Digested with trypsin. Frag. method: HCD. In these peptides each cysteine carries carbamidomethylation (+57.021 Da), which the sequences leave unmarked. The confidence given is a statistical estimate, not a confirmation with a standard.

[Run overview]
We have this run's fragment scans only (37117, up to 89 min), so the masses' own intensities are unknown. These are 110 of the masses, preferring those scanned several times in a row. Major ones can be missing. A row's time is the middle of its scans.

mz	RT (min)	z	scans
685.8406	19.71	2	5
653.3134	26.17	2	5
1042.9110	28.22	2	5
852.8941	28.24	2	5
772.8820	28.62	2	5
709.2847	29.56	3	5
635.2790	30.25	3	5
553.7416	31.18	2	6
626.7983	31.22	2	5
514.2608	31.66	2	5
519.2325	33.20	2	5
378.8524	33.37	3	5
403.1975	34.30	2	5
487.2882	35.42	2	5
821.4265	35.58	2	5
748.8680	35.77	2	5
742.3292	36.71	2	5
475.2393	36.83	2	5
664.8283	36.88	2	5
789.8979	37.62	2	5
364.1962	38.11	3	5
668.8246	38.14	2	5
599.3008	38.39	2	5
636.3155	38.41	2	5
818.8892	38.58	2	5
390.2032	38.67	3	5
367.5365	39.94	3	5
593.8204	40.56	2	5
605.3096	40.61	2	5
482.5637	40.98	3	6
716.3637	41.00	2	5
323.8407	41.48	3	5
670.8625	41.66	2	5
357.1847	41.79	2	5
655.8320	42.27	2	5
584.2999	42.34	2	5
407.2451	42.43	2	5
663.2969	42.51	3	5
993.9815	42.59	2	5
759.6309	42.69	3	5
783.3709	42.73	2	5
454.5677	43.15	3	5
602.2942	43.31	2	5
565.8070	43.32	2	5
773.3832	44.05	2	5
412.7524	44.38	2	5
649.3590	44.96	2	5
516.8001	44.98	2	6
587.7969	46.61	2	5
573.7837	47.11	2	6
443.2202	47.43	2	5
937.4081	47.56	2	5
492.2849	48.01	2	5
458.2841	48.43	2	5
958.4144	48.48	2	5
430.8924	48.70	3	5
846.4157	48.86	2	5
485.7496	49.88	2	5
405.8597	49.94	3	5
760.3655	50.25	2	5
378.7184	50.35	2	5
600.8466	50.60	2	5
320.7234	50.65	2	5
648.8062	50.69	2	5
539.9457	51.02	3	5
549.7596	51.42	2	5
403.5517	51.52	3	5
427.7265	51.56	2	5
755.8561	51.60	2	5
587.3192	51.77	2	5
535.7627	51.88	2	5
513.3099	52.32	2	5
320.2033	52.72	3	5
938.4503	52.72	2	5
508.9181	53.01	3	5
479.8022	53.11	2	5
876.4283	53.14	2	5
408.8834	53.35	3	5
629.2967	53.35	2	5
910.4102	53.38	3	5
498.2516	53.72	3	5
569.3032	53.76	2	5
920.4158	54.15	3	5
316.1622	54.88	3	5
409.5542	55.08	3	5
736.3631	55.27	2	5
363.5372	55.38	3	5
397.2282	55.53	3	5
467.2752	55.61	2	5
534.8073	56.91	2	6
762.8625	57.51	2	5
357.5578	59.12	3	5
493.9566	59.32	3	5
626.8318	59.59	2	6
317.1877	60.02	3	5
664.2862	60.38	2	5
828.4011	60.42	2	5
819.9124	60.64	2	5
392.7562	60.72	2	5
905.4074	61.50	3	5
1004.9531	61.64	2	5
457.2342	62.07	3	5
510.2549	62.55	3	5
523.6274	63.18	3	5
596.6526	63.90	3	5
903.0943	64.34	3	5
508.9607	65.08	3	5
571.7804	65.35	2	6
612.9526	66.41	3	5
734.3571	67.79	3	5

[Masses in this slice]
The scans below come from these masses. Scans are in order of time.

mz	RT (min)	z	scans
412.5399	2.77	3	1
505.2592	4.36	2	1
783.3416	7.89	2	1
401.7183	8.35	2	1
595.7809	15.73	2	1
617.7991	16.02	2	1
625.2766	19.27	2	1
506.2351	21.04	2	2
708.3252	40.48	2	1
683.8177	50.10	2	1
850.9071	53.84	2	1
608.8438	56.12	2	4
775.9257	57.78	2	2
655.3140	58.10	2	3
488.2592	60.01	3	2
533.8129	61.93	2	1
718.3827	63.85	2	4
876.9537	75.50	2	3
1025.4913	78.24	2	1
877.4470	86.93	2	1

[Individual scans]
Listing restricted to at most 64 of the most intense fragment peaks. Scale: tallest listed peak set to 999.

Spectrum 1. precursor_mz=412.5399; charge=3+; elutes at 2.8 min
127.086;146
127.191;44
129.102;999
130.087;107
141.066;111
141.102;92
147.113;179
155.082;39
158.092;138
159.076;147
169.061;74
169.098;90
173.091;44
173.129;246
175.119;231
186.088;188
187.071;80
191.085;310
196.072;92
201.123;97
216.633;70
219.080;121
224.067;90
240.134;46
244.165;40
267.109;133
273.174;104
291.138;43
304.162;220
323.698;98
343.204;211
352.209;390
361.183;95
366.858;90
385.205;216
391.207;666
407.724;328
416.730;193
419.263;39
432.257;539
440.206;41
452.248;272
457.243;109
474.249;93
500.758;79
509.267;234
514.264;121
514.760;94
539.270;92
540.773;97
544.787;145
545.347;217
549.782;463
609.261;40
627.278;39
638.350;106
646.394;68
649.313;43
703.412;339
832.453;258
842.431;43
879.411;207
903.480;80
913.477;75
Assignments: 175.12 [y1], 432.26 [y4], 216.63 [y4(2+)], 703.41 [y7], 352.21 [y7(2+)], 832.45 [y8], 416.73 [y8(2+)], 159.08 [b2], 158.09 [y1-NH3], 343.20 [y7-H2O(2+)], 407.72 [y8-H2O(2+)], 141.07 [b2-H2O]
Candidate peptides:
  ASDEETAVIGSR at M+1 | very weak
  GEATRMGLDASK | very weak

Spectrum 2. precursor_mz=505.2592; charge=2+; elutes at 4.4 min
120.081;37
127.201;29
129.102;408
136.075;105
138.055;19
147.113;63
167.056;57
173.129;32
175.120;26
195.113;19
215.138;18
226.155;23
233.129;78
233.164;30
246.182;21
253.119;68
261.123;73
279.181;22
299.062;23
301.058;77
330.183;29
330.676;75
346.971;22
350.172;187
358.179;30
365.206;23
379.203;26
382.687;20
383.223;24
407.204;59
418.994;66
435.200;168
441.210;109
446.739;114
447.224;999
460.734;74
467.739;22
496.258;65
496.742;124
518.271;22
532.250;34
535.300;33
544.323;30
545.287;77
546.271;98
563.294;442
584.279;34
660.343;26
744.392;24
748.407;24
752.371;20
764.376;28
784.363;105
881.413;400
Assignments: 253.12 [y2], 350.17 [y3], 447.22 [y4], 584.28 [y5], 784.36 [y7], 881.41 [y8], 441.21 [y8(2+)], 226.16 [b2], 563.29 [b5], 660.34 [b6], 330.68 [b6(2+)], 379.20 [b7(2+)], 460.73 [b8(2+)], 279.18 [b3-H2O], 545.29 [b5-H2O], 546.27 [b5-NH3], 535.30 [a5], 496.26 [prec-H2O(2+)], 496.74 [prec-NH3(2+)], 195.11 [PP internal], 233.13 [PY-CO internal], 261.12 [PY internal], 358.18 [PPY internal], 435.20 [PAEH internal], 532.25 [PAEHP internal], 136.08 [immonium Y]
Candidate peptides:
  KPAEHPPYA | very strong

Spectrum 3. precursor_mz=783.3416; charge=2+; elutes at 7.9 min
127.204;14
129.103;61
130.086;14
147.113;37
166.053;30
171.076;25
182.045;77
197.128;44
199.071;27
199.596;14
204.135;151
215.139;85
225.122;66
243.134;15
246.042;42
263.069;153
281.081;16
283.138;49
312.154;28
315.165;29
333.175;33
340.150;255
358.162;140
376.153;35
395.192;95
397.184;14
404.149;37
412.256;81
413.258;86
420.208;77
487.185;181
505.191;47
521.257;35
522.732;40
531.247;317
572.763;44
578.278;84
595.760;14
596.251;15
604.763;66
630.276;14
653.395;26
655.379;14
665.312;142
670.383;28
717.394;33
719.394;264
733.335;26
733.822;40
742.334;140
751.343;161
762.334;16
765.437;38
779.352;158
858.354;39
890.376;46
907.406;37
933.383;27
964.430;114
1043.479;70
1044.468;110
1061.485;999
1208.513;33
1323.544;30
Assignments: 147.11 [y1], 204.14 [y2], 333.18 [y3], 420.21 [y4], 521.26 [y5], 578.28 [y6], 665.31 [y7], 779.35 [y8], 907.41 [y9], 964.43 [y10], 1061.49 [y11], 531.25 [y11(2+)], 1208.51 [y12], 604.76 [y12(2+)], 1323.54 [y13], 243.13 [b2], 358.16 [b3], 505.19 [b4], 129.10 [y1-H2O], 130.09 [y1-NH3], 315.17 [y3-H2O], 762.33 [y8-NH3], 890.38 [y9-NH3], 1043.48 [y11-H2O], 1044.47 [y11-NH3], 522.73 [y11-NH3(2+)], 572.76 [y12-CH4SO(2+)], 595.76 [y12-H2O(2+)], 596.25 [y12-NH3(2+)], 225.12 [b2-H2O], 340.15 [b3-H2O], 487.19 [b4-H2O], 215.14 [a2], 751.34 [prec-CH4SO(2+)], 263.07 [DM(+15.99) internal], 283.14 [PGQ internal], 376.15 [LDM(+15.99) internal], 397.18 [PGQN internal]
Candidate peptides:
  ELDM(+15.99)PGQNSGTSEGK | very strong

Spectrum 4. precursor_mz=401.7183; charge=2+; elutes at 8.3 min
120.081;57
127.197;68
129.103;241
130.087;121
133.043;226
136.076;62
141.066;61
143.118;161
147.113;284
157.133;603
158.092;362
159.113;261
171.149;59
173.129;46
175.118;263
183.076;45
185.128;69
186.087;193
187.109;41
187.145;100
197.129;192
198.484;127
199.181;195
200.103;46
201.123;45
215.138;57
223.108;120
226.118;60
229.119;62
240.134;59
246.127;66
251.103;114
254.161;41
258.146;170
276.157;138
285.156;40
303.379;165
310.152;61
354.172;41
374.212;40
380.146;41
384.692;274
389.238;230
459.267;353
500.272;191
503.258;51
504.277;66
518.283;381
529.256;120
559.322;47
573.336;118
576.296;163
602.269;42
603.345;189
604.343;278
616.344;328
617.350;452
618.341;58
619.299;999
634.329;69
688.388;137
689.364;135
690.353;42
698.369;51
Assignments: 147.11 [y1], 276.16 [y2], 389.24 [y3], 518.28 [y4], 617.35 [y5], 688.39 [y6], 186.09 [b2], 285.16 [b3], 129.10 [y1-H2O], 130.09 [y1-NH3], 258.15 [y2-H2O], 500.27 [y4-H2O], 158.09 [a2]
Candidate peptides:
  NAVELEK | very strong

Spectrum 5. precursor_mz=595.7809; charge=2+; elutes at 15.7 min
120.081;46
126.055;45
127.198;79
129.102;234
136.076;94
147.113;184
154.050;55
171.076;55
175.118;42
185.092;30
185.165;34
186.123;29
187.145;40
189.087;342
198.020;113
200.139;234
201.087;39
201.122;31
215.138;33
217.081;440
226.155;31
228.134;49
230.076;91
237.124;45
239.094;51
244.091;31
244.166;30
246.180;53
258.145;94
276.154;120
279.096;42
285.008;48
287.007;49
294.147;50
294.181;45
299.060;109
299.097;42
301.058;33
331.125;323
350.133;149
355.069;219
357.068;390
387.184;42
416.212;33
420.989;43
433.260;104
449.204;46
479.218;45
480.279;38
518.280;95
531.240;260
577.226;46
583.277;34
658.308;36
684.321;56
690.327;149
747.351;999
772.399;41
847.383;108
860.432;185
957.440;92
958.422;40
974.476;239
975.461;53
Assignments: 147.11 [y1], 276.15 [y2], 518.28 [y4], 690.33 [y6], 747.35 [y7], 860.43 [y8], 974.48 [y9], 217.08 [b2], 331.13 [b3], 129.10 [y1-H2O], 258.15 [y2-H2O], 387.18 [y3-H2O], 957.44 [y9-NH3], 189.09 [a2], 200.14 [NI-CO internal], 228.13 [NI internal], 230.08 [GGD internal], 244.09 [EN internal]
Candidate peptides:
  SENIGGDLEEK | very strong

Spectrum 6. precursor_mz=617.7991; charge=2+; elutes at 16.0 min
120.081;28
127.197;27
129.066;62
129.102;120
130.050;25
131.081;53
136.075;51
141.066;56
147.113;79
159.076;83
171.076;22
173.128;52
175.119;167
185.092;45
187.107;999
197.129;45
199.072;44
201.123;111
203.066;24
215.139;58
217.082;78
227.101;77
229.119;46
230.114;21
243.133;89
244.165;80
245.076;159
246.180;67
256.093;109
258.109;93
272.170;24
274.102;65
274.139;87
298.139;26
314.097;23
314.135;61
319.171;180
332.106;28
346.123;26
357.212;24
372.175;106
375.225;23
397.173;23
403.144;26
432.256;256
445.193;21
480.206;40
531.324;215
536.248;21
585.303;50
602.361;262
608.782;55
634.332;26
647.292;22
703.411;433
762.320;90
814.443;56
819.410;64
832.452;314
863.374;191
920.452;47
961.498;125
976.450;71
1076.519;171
Assignments: 175.12 [y1], 319.17 [y3], 432.26 [y4], 531.32 [y5], 602.36 [y6], 703.41 [y7], 832.45 [y8], 961.50 [y9], 1076.52 [y10], 159.08 [b2], 274.10 [b3], 403.14 [b4], 814.44 [y8-H2O], 141.07 [b2-H2O], 256.09 [b3-H2O], 131.08 [a2], 203.07 [SD internal], 217.08 [DE-CO internal], 245.08 [DE internal], 314.10 [SDE-H2O internal], 332.11 [SDE internal], 357.21 [VIGS internal]
Candidate peptides:
  ASDEETAVIGSR | very strong
Further peaks fit a co-eluting peptide: AGELTDDEVER/2 at m/z 617.28, with 129.07 [b2], 258.11 [b3], 762.32 [y6], 863.37 [y7], 976.45 [y8]

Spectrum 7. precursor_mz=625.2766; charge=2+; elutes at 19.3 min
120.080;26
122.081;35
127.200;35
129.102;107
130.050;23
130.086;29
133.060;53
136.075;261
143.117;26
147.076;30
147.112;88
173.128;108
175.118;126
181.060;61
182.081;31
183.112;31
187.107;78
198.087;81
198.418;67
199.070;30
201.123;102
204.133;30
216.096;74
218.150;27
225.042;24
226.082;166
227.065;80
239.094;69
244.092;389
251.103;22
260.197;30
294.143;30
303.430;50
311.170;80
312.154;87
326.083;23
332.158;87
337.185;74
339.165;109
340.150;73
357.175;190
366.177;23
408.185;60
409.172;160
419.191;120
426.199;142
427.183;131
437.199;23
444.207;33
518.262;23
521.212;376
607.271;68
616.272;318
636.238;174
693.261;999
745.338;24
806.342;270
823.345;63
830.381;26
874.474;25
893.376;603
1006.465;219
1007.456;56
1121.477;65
Assignments: 175.12 [y1], 521.21 [y4], 636.24 [y5], 693.26 [y6], 806.34 [y7], 893.38 [y8], 1006.47 [y9], 1121.48 [y10], 244.09 [b2], 357.18 [b3], 444.21 [b4], 226.08 [b2-H2O], 227.07 [b2-NH3], 339.17 [b3-H2O], 340.15 [b3-NH3], 426.20 [b4-H2O], 427.18 [b4-NH3], 216.10 [a2], 616.27 [prec-H2O(2+)], 173.13 [IS-CO internal], 183.11 [IS-H2O internal], 201.12 [IS internal]
Candidate peptides:
  QDISIGDGCER | very strong

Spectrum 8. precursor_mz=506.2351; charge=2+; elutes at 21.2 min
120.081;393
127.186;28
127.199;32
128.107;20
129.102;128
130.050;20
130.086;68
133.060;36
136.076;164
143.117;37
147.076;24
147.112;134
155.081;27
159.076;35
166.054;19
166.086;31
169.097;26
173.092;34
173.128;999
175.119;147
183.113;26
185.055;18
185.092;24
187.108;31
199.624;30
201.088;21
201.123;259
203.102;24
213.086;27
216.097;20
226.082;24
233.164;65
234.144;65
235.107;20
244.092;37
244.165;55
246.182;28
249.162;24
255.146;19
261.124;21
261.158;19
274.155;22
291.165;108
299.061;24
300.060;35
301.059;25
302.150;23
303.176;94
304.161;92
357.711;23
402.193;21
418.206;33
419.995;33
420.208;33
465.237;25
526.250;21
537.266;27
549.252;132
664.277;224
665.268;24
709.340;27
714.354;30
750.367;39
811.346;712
Assignments: 147.11 [y1], 234.14 [y2], 291.17 [y3], 420.21 [y4], 549.25 [y5], 664.28 [y6], 811.35 [y7], 201.12 [b2], 129.10 [y1-H2O], 130.09 [y1-NH3], 402.19 [y4-H2O], 183.11 [b2-H2O], 173.13 [a2], 233.16 [LF-CO internal], 261.16 [LF internal], 120.08 [immonium F]
Candidate peptides:
  SLFDEEGSK | very strong

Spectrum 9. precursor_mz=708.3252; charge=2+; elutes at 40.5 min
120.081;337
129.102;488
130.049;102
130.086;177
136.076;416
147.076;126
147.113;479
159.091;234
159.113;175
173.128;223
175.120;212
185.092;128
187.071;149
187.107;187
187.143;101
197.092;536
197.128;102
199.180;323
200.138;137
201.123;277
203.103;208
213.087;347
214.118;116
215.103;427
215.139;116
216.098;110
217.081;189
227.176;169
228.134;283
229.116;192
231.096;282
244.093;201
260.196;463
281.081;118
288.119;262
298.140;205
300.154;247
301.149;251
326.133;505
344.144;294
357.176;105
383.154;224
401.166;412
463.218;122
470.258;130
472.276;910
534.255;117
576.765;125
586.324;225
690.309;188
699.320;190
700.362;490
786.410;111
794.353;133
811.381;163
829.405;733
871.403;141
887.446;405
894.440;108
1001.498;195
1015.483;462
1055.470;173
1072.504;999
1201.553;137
Assignments: 147.11 [y1], 260.20 [y2], 472.28 [y4], 586.32 [y5], 700.36 [y6], 829.41 [y7], 1015.48 [y8], 1072.50 [y9], 1201.55 [y10], 215.10 [b2], 344.14 [b3], 401.17 [b4], 129.10 [y1-H2O], 130.09 [y1-NH3], 1055.47 [y9-NH3], 197.09 [b2-H2O], 326.13 [b3-H2O], 383.15 [b4-H2O], 187.11 [a2], 699.32 [prec-H2O(2+)], 185.09 [PD-CO internal], 187.07 [EG internal], 201.12 [DL-CO internal], 203.10 [TE-CO internal], 213.09 [PD internal], 216.10 [EN-CO internal], 229.12 [DL internal], 231.10 [TE internal], 244.09 [EN internal], 288.12 [TEG internal], 159.09 [immonium W]
Candidate peptides:
  (+42.01)-ATEGWENNPDLK | very strong

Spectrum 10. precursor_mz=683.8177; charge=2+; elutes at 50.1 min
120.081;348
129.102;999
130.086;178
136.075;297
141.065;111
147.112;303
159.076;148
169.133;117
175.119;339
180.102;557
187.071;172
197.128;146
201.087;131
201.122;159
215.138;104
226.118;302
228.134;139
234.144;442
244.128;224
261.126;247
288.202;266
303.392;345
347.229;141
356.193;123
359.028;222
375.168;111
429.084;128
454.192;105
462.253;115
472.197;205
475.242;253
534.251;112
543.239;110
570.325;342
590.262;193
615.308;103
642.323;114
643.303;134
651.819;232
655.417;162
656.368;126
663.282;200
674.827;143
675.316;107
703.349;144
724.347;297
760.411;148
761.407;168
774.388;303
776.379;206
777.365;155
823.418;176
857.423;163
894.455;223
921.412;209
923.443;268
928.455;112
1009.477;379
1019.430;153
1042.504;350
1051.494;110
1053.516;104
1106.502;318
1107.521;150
Assignments: 175.12 [y1], 475.24 [y3], 590.26 [y4], 703.35 [y5], 774.39 [y6], 921.41 [y7], 1106.50 [y9], 261.13 [b2], 375.17 [b3], 777.37 [b7], 857.42 [y7-CH4SO], 928.46 [y8-CH4SO], 1042.50 [y9-CH4SO], 197.13 [b2-CH4SO], 651.82 [prec-CH4SO(2+)]
Candidate peptides:
  LM(+15.99)NAM(+15.99)ALDWNR | very strong

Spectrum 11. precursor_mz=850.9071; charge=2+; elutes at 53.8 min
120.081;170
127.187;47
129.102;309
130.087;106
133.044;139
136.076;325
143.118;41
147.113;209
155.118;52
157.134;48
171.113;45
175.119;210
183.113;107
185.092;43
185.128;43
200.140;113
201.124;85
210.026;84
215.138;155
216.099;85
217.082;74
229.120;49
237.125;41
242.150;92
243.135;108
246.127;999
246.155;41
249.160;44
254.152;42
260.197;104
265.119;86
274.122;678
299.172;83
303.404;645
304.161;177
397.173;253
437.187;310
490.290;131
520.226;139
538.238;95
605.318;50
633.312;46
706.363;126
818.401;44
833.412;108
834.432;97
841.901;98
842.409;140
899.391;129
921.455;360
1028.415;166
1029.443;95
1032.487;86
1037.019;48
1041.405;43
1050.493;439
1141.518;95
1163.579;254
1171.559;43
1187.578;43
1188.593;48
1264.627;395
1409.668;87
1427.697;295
Assignments: 147.11 [y1], 260.20 [y2], 490.29 [y4], 605.32 [y5], 706.36 [y6], 834.43 [y7], 921.46 [y8], 1050.49 [y9], 1163.58 [y10], 1264.63 [y11], 1427.70 [y12], 274.12 [b2], 437.19 [b3], 538.24 [b4], 129.10 [y1-H2O], 130.09 [y1-NH3], 1032.49 [y9-H2O], 1409.67 [y12-H2O], 520.23 [b4-H2O], 633.31 [b5-H2O], 133.04 [a1], 246.13 [a2], 841.90 [prec-H2O(2+)], 215.14 [TL internal], 216.10 [SQ internal], 217.08 [ES internal], 237.13 [YT-CO internal], 243.14 [LE internal], 265.12 [YT internal], 136.08 [immonium Y], 842.41 [prec-H2O(2+) iso1]
Candidate peptides:
  CLYTLESQTDTEIK | very strong

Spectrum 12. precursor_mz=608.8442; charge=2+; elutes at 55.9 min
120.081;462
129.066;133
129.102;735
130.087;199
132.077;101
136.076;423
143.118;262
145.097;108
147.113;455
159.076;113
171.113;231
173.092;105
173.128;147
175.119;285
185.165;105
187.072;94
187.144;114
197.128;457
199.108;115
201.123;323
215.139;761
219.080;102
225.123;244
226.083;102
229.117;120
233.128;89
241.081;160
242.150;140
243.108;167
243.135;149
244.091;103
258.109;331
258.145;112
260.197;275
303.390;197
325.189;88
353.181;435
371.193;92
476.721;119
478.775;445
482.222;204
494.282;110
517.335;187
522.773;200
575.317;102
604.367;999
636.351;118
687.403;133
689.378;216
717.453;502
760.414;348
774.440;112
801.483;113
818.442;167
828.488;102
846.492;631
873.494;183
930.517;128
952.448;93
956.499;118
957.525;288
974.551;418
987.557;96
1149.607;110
Assignments: 147.11 [y1], 260.20 [y2], 517.34 [y5], 604.37 [y6], 717.45 [y7], 846.49 [y8], 974.55 [y9], 243.14 [b2], 371.19 [b3], 129.10 [y1-H2O], 130.09 [y1-NH3], 828.49 [y8-H2O], 957.53 [y9-NH3], 478.78 [y9-H2O(2+)], 225.12 [b2-H2O], 353.18 [b3-H2O], 482.22 [b4-H2O], 215.14 [a2], 143.12 [GI-CO internal], 171.11 [GI internal], 173.13 [IS-CO internal], 201.12 [IS internal], 242.15 [IQ internal], 258.11 [QE internal], 258.15 [SGI internal]
Candidate peptides:
  EIQEISSGILK | very strong

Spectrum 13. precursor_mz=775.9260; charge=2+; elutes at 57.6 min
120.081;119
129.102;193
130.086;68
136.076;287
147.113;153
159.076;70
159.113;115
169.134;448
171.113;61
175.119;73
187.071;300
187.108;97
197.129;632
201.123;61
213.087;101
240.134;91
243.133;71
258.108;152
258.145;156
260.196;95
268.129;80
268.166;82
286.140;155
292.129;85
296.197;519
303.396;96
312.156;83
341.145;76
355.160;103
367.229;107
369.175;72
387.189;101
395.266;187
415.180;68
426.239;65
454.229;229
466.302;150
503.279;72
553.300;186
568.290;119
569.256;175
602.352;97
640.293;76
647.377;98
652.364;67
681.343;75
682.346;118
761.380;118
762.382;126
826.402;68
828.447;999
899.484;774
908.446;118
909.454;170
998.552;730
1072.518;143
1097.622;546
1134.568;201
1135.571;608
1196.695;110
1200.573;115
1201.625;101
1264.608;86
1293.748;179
Assignments: 147.11 [y1], 260.20 [y2], 503.28 [y4], 602.35 [y5], 828.45 [y7], 899.48 [y8], 998.55 [y9], 1097.62 [y10], 1196.70 [y11], 1293.75 [y12], 647.38 [y12(2+)], 187.07 [b2], 258.11 [b3], 355.16 [b4], 454.23 [b5], 553.30 [b6], 652.36 [b7], 129.10 [y1-H2O], 130.09 [y1-NH3], 159.08 [a2], 169.13 [PV-CO internal], 171.11 [VA internal], 197.13 [PV internal], 240.13 [AAP internal], 268.17 [APV internal], 296.20 [PVV internal], 395.27 [PVVV internal], 466.30 [PVVVA internal], 569.26 [PEVQD internal], 682.35 [PEVQDI internal]
Candidate peptides:
  DAAPVVVAPEVQDIK | very strong

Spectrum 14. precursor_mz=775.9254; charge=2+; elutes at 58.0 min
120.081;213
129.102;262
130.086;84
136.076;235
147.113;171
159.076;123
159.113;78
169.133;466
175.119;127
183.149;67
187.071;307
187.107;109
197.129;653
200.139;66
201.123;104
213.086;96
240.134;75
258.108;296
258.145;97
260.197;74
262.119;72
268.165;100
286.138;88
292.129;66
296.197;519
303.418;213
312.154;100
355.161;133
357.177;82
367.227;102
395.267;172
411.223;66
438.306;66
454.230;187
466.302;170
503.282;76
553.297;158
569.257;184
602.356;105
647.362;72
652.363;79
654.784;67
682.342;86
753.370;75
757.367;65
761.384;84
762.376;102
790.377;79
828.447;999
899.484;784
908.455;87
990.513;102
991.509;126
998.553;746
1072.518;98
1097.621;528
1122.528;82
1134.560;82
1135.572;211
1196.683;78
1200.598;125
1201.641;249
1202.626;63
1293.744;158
Same precursor as scan 13 and at about the same time. Shared peaks include scan 13's y4, y5, y7, y8, y9, y10, y11 and y12.
Assignments: 147.11 [y1], 260.20 [y2], 503.28 [y4], 602.36 [y5], 828.45 [y7], 899.48 [y8], 998.55 [y9], 1097.62 [y10], 1196.68 [y11], 1293.74 [y12], 187.07 [b2], 258.11 [b3], 355.16 [b4], 454.23 [b5], 553.30 [b6], 652.36 [b7], 129.10 [y1-H2O], 130.09 [y1-NH3], 159.08 [a2], 169.13 [PV-CO internal], 197.13 [PV internal], 240.13 [AAP internal], 268.17 [APV internal], 296.20 [PVV internal], 357.18 [EVQ internal], 395.27 [PVVV internal], 466.30 [PVVVA internal], 569.26 [PEVQD internal], 682.34 [PEVQDI internal]
Candidate peptides:
  DAAPVVVAPEVQDIK | very strong

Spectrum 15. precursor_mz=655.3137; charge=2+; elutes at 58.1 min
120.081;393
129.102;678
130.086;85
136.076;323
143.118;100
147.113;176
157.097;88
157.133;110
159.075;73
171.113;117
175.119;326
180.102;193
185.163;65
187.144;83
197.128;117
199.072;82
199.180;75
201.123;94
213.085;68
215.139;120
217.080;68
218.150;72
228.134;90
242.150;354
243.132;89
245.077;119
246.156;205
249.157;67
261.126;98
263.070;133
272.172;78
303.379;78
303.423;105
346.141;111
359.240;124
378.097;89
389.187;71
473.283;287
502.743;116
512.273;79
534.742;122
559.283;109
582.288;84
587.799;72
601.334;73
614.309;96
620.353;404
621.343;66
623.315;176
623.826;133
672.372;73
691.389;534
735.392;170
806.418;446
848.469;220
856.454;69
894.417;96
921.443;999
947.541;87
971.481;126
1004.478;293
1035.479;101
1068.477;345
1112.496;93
Assignments: 175.12 [y1], 246.16 [y2], 359.24 [y3], 473.28 [y4], 620.35 [y5], 691.39 [y6], 806.42 [y7], 921.44 [y8], 1068.48 [y9], 534.74 [y9(2+)], 242.15 [b3], 389.19 [b4], 1004.48 [y9-CH4SO], 502.74 [y9-CH4SO(2+)], 623.32 [prec-CH4SO(2+)], 143.12 [GL-CO internal], 171.11 [GL internal], 228.13 [NL internal], 261.13 [LM(+15.99) internal], 263.07 [M(+15.99)D internal], 378.10 [M(+15.99)DD internal], 120.08 [immonium F]
Candidate peptides:
  AGLM(+15.99)DDAFNLAR | very strong

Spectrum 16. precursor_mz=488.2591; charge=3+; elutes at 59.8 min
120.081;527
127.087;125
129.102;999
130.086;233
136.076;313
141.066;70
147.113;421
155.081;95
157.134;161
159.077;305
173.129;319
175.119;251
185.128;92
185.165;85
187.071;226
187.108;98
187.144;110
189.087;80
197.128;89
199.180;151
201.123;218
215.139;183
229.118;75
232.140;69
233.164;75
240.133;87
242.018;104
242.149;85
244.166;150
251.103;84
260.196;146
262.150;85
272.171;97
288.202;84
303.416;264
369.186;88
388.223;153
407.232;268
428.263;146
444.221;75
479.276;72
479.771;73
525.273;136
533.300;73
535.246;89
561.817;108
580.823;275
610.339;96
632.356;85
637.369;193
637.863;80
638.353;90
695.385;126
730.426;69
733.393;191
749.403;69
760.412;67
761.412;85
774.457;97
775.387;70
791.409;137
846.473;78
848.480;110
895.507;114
Assignments: 147.11 [y1], 388.22 [y4], 525.27 [y5], 695.39 [y7], 895.51 [y9], 533.30 [y11(2+)], 561.82 [y12(2+)], 610.34 [y13(2+)], 407.23 [y13(3+)], 187.07 [b2], 129.10 [y1-H2O], 130.09 [y1-NH3], 159.08 [a2]
Candidate peptides:
  DAGPGGLSLAVHGPSK | very strong

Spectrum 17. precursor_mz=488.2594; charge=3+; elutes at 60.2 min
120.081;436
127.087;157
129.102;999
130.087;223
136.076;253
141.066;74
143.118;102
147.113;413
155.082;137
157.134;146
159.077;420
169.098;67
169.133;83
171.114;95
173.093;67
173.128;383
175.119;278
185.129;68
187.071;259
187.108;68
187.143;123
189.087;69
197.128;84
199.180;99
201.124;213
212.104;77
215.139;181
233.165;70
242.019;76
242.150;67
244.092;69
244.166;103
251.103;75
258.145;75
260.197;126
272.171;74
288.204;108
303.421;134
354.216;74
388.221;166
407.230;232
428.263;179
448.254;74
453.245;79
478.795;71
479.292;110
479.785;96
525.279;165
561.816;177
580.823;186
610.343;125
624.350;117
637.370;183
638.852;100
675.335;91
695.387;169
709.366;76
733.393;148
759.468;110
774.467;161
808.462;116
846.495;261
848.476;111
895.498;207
The same precursor as scan 16 and at about the same time. The peaks in common include scan 16's y1, y4, y5, y7, y9, y12(2+), y13(2+) and y13(3+).
Assignments: 147.11 [y1], 388.22 [y4], 525.28 [y5], 624.35 [y6], 695.39 [y7], 808.46 [y8], 895.50 [y9], 448.25 [y9(2+)], 561.82 [y12(2+)], 610.34 [y13(2+)], 407.23 [y13(3+)], 638.85 [y14(2+)], 187.07 [b2], 244.09 [b3], 129.10 [y1-H2O], 130.09 [y1-NH3], 159.08 [a2], 212.10 [GPG internal], 258.15 [GLS internal]
Candidate peptides:
  DAGPGGLSLAVHGPSK | very strong

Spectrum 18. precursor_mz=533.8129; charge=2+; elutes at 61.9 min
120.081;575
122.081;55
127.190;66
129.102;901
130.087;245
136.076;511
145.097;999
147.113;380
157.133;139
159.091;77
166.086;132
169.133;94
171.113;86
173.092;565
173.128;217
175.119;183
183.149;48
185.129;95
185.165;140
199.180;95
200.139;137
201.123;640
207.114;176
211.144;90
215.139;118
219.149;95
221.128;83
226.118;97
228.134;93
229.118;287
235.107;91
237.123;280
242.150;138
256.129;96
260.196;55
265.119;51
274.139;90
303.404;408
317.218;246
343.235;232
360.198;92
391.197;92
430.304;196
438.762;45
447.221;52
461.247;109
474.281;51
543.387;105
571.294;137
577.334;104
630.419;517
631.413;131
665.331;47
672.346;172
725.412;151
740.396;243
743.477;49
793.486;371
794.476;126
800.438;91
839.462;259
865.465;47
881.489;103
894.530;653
Assignments: 147.11 [y1], 260.20 [y2], 317.22 [y3], 430.30 [y4], 543.39 [y5], 630.42 [y6], 793.49 [y7], 894.53 [y8], 173.09 [b2], 274.14 [b3], 129.10 [y1-H2O], 130.09 [y1-NH3], 438.76 [y8-H2O(2+)], 474.28 [y9-H2O(2+)], 256.13 [b3-H2O], 145.10 [a2], 136.08 [immonium Y]
Candidate peptides:
  TATYSIIGLK | very strong

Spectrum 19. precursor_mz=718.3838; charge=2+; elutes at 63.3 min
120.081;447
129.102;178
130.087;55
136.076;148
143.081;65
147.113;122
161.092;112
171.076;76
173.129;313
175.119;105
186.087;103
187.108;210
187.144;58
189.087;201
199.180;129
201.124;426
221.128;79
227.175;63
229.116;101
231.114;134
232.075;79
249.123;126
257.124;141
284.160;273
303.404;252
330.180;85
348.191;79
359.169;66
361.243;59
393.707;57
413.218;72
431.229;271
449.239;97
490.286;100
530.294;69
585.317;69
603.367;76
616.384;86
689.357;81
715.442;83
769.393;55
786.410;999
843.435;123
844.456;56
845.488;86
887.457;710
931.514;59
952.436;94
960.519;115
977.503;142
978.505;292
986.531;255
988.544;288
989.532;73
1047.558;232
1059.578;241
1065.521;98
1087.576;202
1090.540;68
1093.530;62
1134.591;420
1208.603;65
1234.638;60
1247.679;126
Assignments: no assignments
Candidate peptides: unassigned
Part of the spectrum fits: SLFTVTPGSEQIR/2 at m/z 717.88, with 175.12 [y1], 201.12 [b2], 348.19 [b3], 449.24 [b4], 689.36 [y6], 786.41 [y7], 887.46 [y8], 986.53 [y9], 1087.58 [y10], 1234.64 [y11]

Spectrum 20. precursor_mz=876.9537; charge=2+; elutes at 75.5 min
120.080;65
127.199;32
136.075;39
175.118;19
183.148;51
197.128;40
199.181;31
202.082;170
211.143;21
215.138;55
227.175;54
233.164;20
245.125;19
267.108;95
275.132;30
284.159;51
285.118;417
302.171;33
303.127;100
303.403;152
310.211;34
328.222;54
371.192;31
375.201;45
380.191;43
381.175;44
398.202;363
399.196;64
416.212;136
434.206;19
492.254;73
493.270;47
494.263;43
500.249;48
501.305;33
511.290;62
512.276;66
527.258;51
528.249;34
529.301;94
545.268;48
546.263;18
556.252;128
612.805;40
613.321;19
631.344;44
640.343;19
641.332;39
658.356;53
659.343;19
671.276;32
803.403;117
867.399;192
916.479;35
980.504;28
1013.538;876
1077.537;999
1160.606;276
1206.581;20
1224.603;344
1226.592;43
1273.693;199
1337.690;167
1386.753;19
Assignments: 175.12 [y1], 556.25 [y4], 671.28 [y5], 867.40 [y7], 434.21 [y7(2+)], 1077.54 [y9], 1224.60 [y10], 612.81 [y10(2+)], 1337.69 [y11], 202.08 [b2], 303.13 [b3], 416.21 [b4], 529.30 [b5], 245.13 [y2-NH3], 492.25 [y4-CH4SO], 803.40 [y7-CH4SO], 916.48 [y8-CH4SO], 1013.54 [y9-CH4SO], 1160.61 [y10-CH4SO], 1206.58 [y10-H2O], 1273.69 [y11-CH4SO], 285.12 [b3-H2O], 398.20 [b4-H2O], 511.29 [b5-H2O], 658.36 [b6-H2O], 659.34 [b6-NH3], 275.13 [a3], 183.15 [PL-CO internal], 197.13 [PV internal], 199.18 [IL-CO internal], 211.14 [PL internal], 215.14 [TI internal], 227.18 [IL internal], 284.16 [STI-H2O internal], 302.17 [STI internal], 310.21 [LPV internal], 328.22 [TIL internal], 120.08 [immonium F]
Candidate peptides:
  NSTILFPLPVDFM(+15.99)SR | very strong

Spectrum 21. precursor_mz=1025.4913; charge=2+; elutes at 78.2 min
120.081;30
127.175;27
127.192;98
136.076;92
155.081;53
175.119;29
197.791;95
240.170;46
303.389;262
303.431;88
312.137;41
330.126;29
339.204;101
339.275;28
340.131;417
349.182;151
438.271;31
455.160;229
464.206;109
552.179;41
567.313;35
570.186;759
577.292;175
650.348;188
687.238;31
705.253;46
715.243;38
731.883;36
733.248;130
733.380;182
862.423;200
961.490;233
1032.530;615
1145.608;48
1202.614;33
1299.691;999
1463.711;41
Assignments: 175.12 [y1], 349.18 [y3], 464.21 [y4], 577.29 [y5], 733.38 [y7], 862.42 [y8], 961.49 [y9], 1032.53 [y10], 1145.61 [y11], 1299.69 [y13], 650.35 [y13(2+)], 731.88 [y14(2+)], 155.08 [PG internal], 330.13 [VDD internal], 339.20 [PGIA internal], 438.27 [PGIAV internal], 567.31 [PGIAVE internal], 136.08 [immonium Y]
Candidate peptides:
  CPVDDYPGIAVEGVLDSSR at M+1 | very strong

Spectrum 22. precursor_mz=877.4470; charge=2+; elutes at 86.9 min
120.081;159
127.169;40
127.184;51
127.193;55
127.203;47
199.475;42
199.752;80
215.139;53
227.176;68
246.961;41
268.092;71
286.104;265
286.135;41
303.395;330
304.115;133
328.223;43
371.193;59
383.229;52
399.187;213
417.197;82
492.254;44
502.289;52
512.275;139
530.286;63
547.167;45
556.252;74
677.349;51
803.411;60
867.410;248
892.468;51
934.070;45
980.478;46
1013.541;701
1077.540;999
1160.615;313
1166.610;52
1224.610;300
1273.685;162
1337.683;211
Relative to scan 20, this peptide measures about 0.99 Da heavier. Shared peaks include scan 20's y4, y7, y9, y10 and y11. Shifted by that mass: scan 20's b3 to 304.12, b4 to 417.20, b5 to 530.29.
Assignments: 556.25 [y4], 867.41 [y7], 980.48 [y8], 1077.54 [y9], 1224.61 [y10], 1337.68 [y11], 304.12 [b3], 417.20 [b4], 530.29 [b5], 677.35 [b6], 492.25 [y4-CH4SO], 1013.54 [y9-CH4SO], 1160.62 [y10-CH4SO], 1273.69 [y11-CH4SO], 286.10 [b3-H2O], 399.19 [b4-H2O], 512.28 [b5-H2O], 502.29 [a5], 215.14 [TI internal], 227.18 [IL internal], 328.22 [TIL internal], 120.08 [immonium F]
Candidate peptides:
  N(+0.98)STILFPLPVDFM(+15.99)SR | very strong

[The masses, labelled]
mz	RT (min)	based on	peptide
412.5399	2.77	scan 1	ASDEETAVIGSR at M+1 (only a guess)
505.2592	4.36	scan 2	KPAEHPPYA
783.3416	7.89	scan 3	ELDM(+15.99)PGQNSGTSEGK
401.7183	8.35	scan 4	NAVELEK
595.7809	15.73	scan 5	SENIGGDLEEK
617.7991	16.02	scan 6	ASDEETAVIGSR
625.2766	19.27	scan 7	QDISIGDGCER
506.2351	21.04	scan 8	SLFDEEGSK
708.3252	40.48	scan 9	(+42.01)-ATEGWENNPDLK
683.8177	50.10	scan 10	LM(+15.99)NAM(+15.99)ALDWNR
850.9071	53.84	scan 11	CLYTLESQTDTEIK
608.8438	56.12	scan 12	EIQEISSGILK
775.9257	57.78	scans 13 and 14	DAAPVVVAPEVQDIK
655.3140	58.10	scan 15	AGLM(+15.99)DDAFNLAR
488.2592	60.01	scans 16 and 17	DAGPGGLSLAVHGPSK
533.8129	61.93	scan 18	TATYSIIGLK
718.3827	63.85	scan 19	unassigned
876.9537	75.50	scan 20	NSTILFPLPVDFM(+15.99)SR
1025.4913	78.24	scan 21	CPVDDYPGIAVEGVLDSSR at M+1
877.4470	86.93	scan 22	N(+0.98)STILFPLPVDFM(+15.99)SR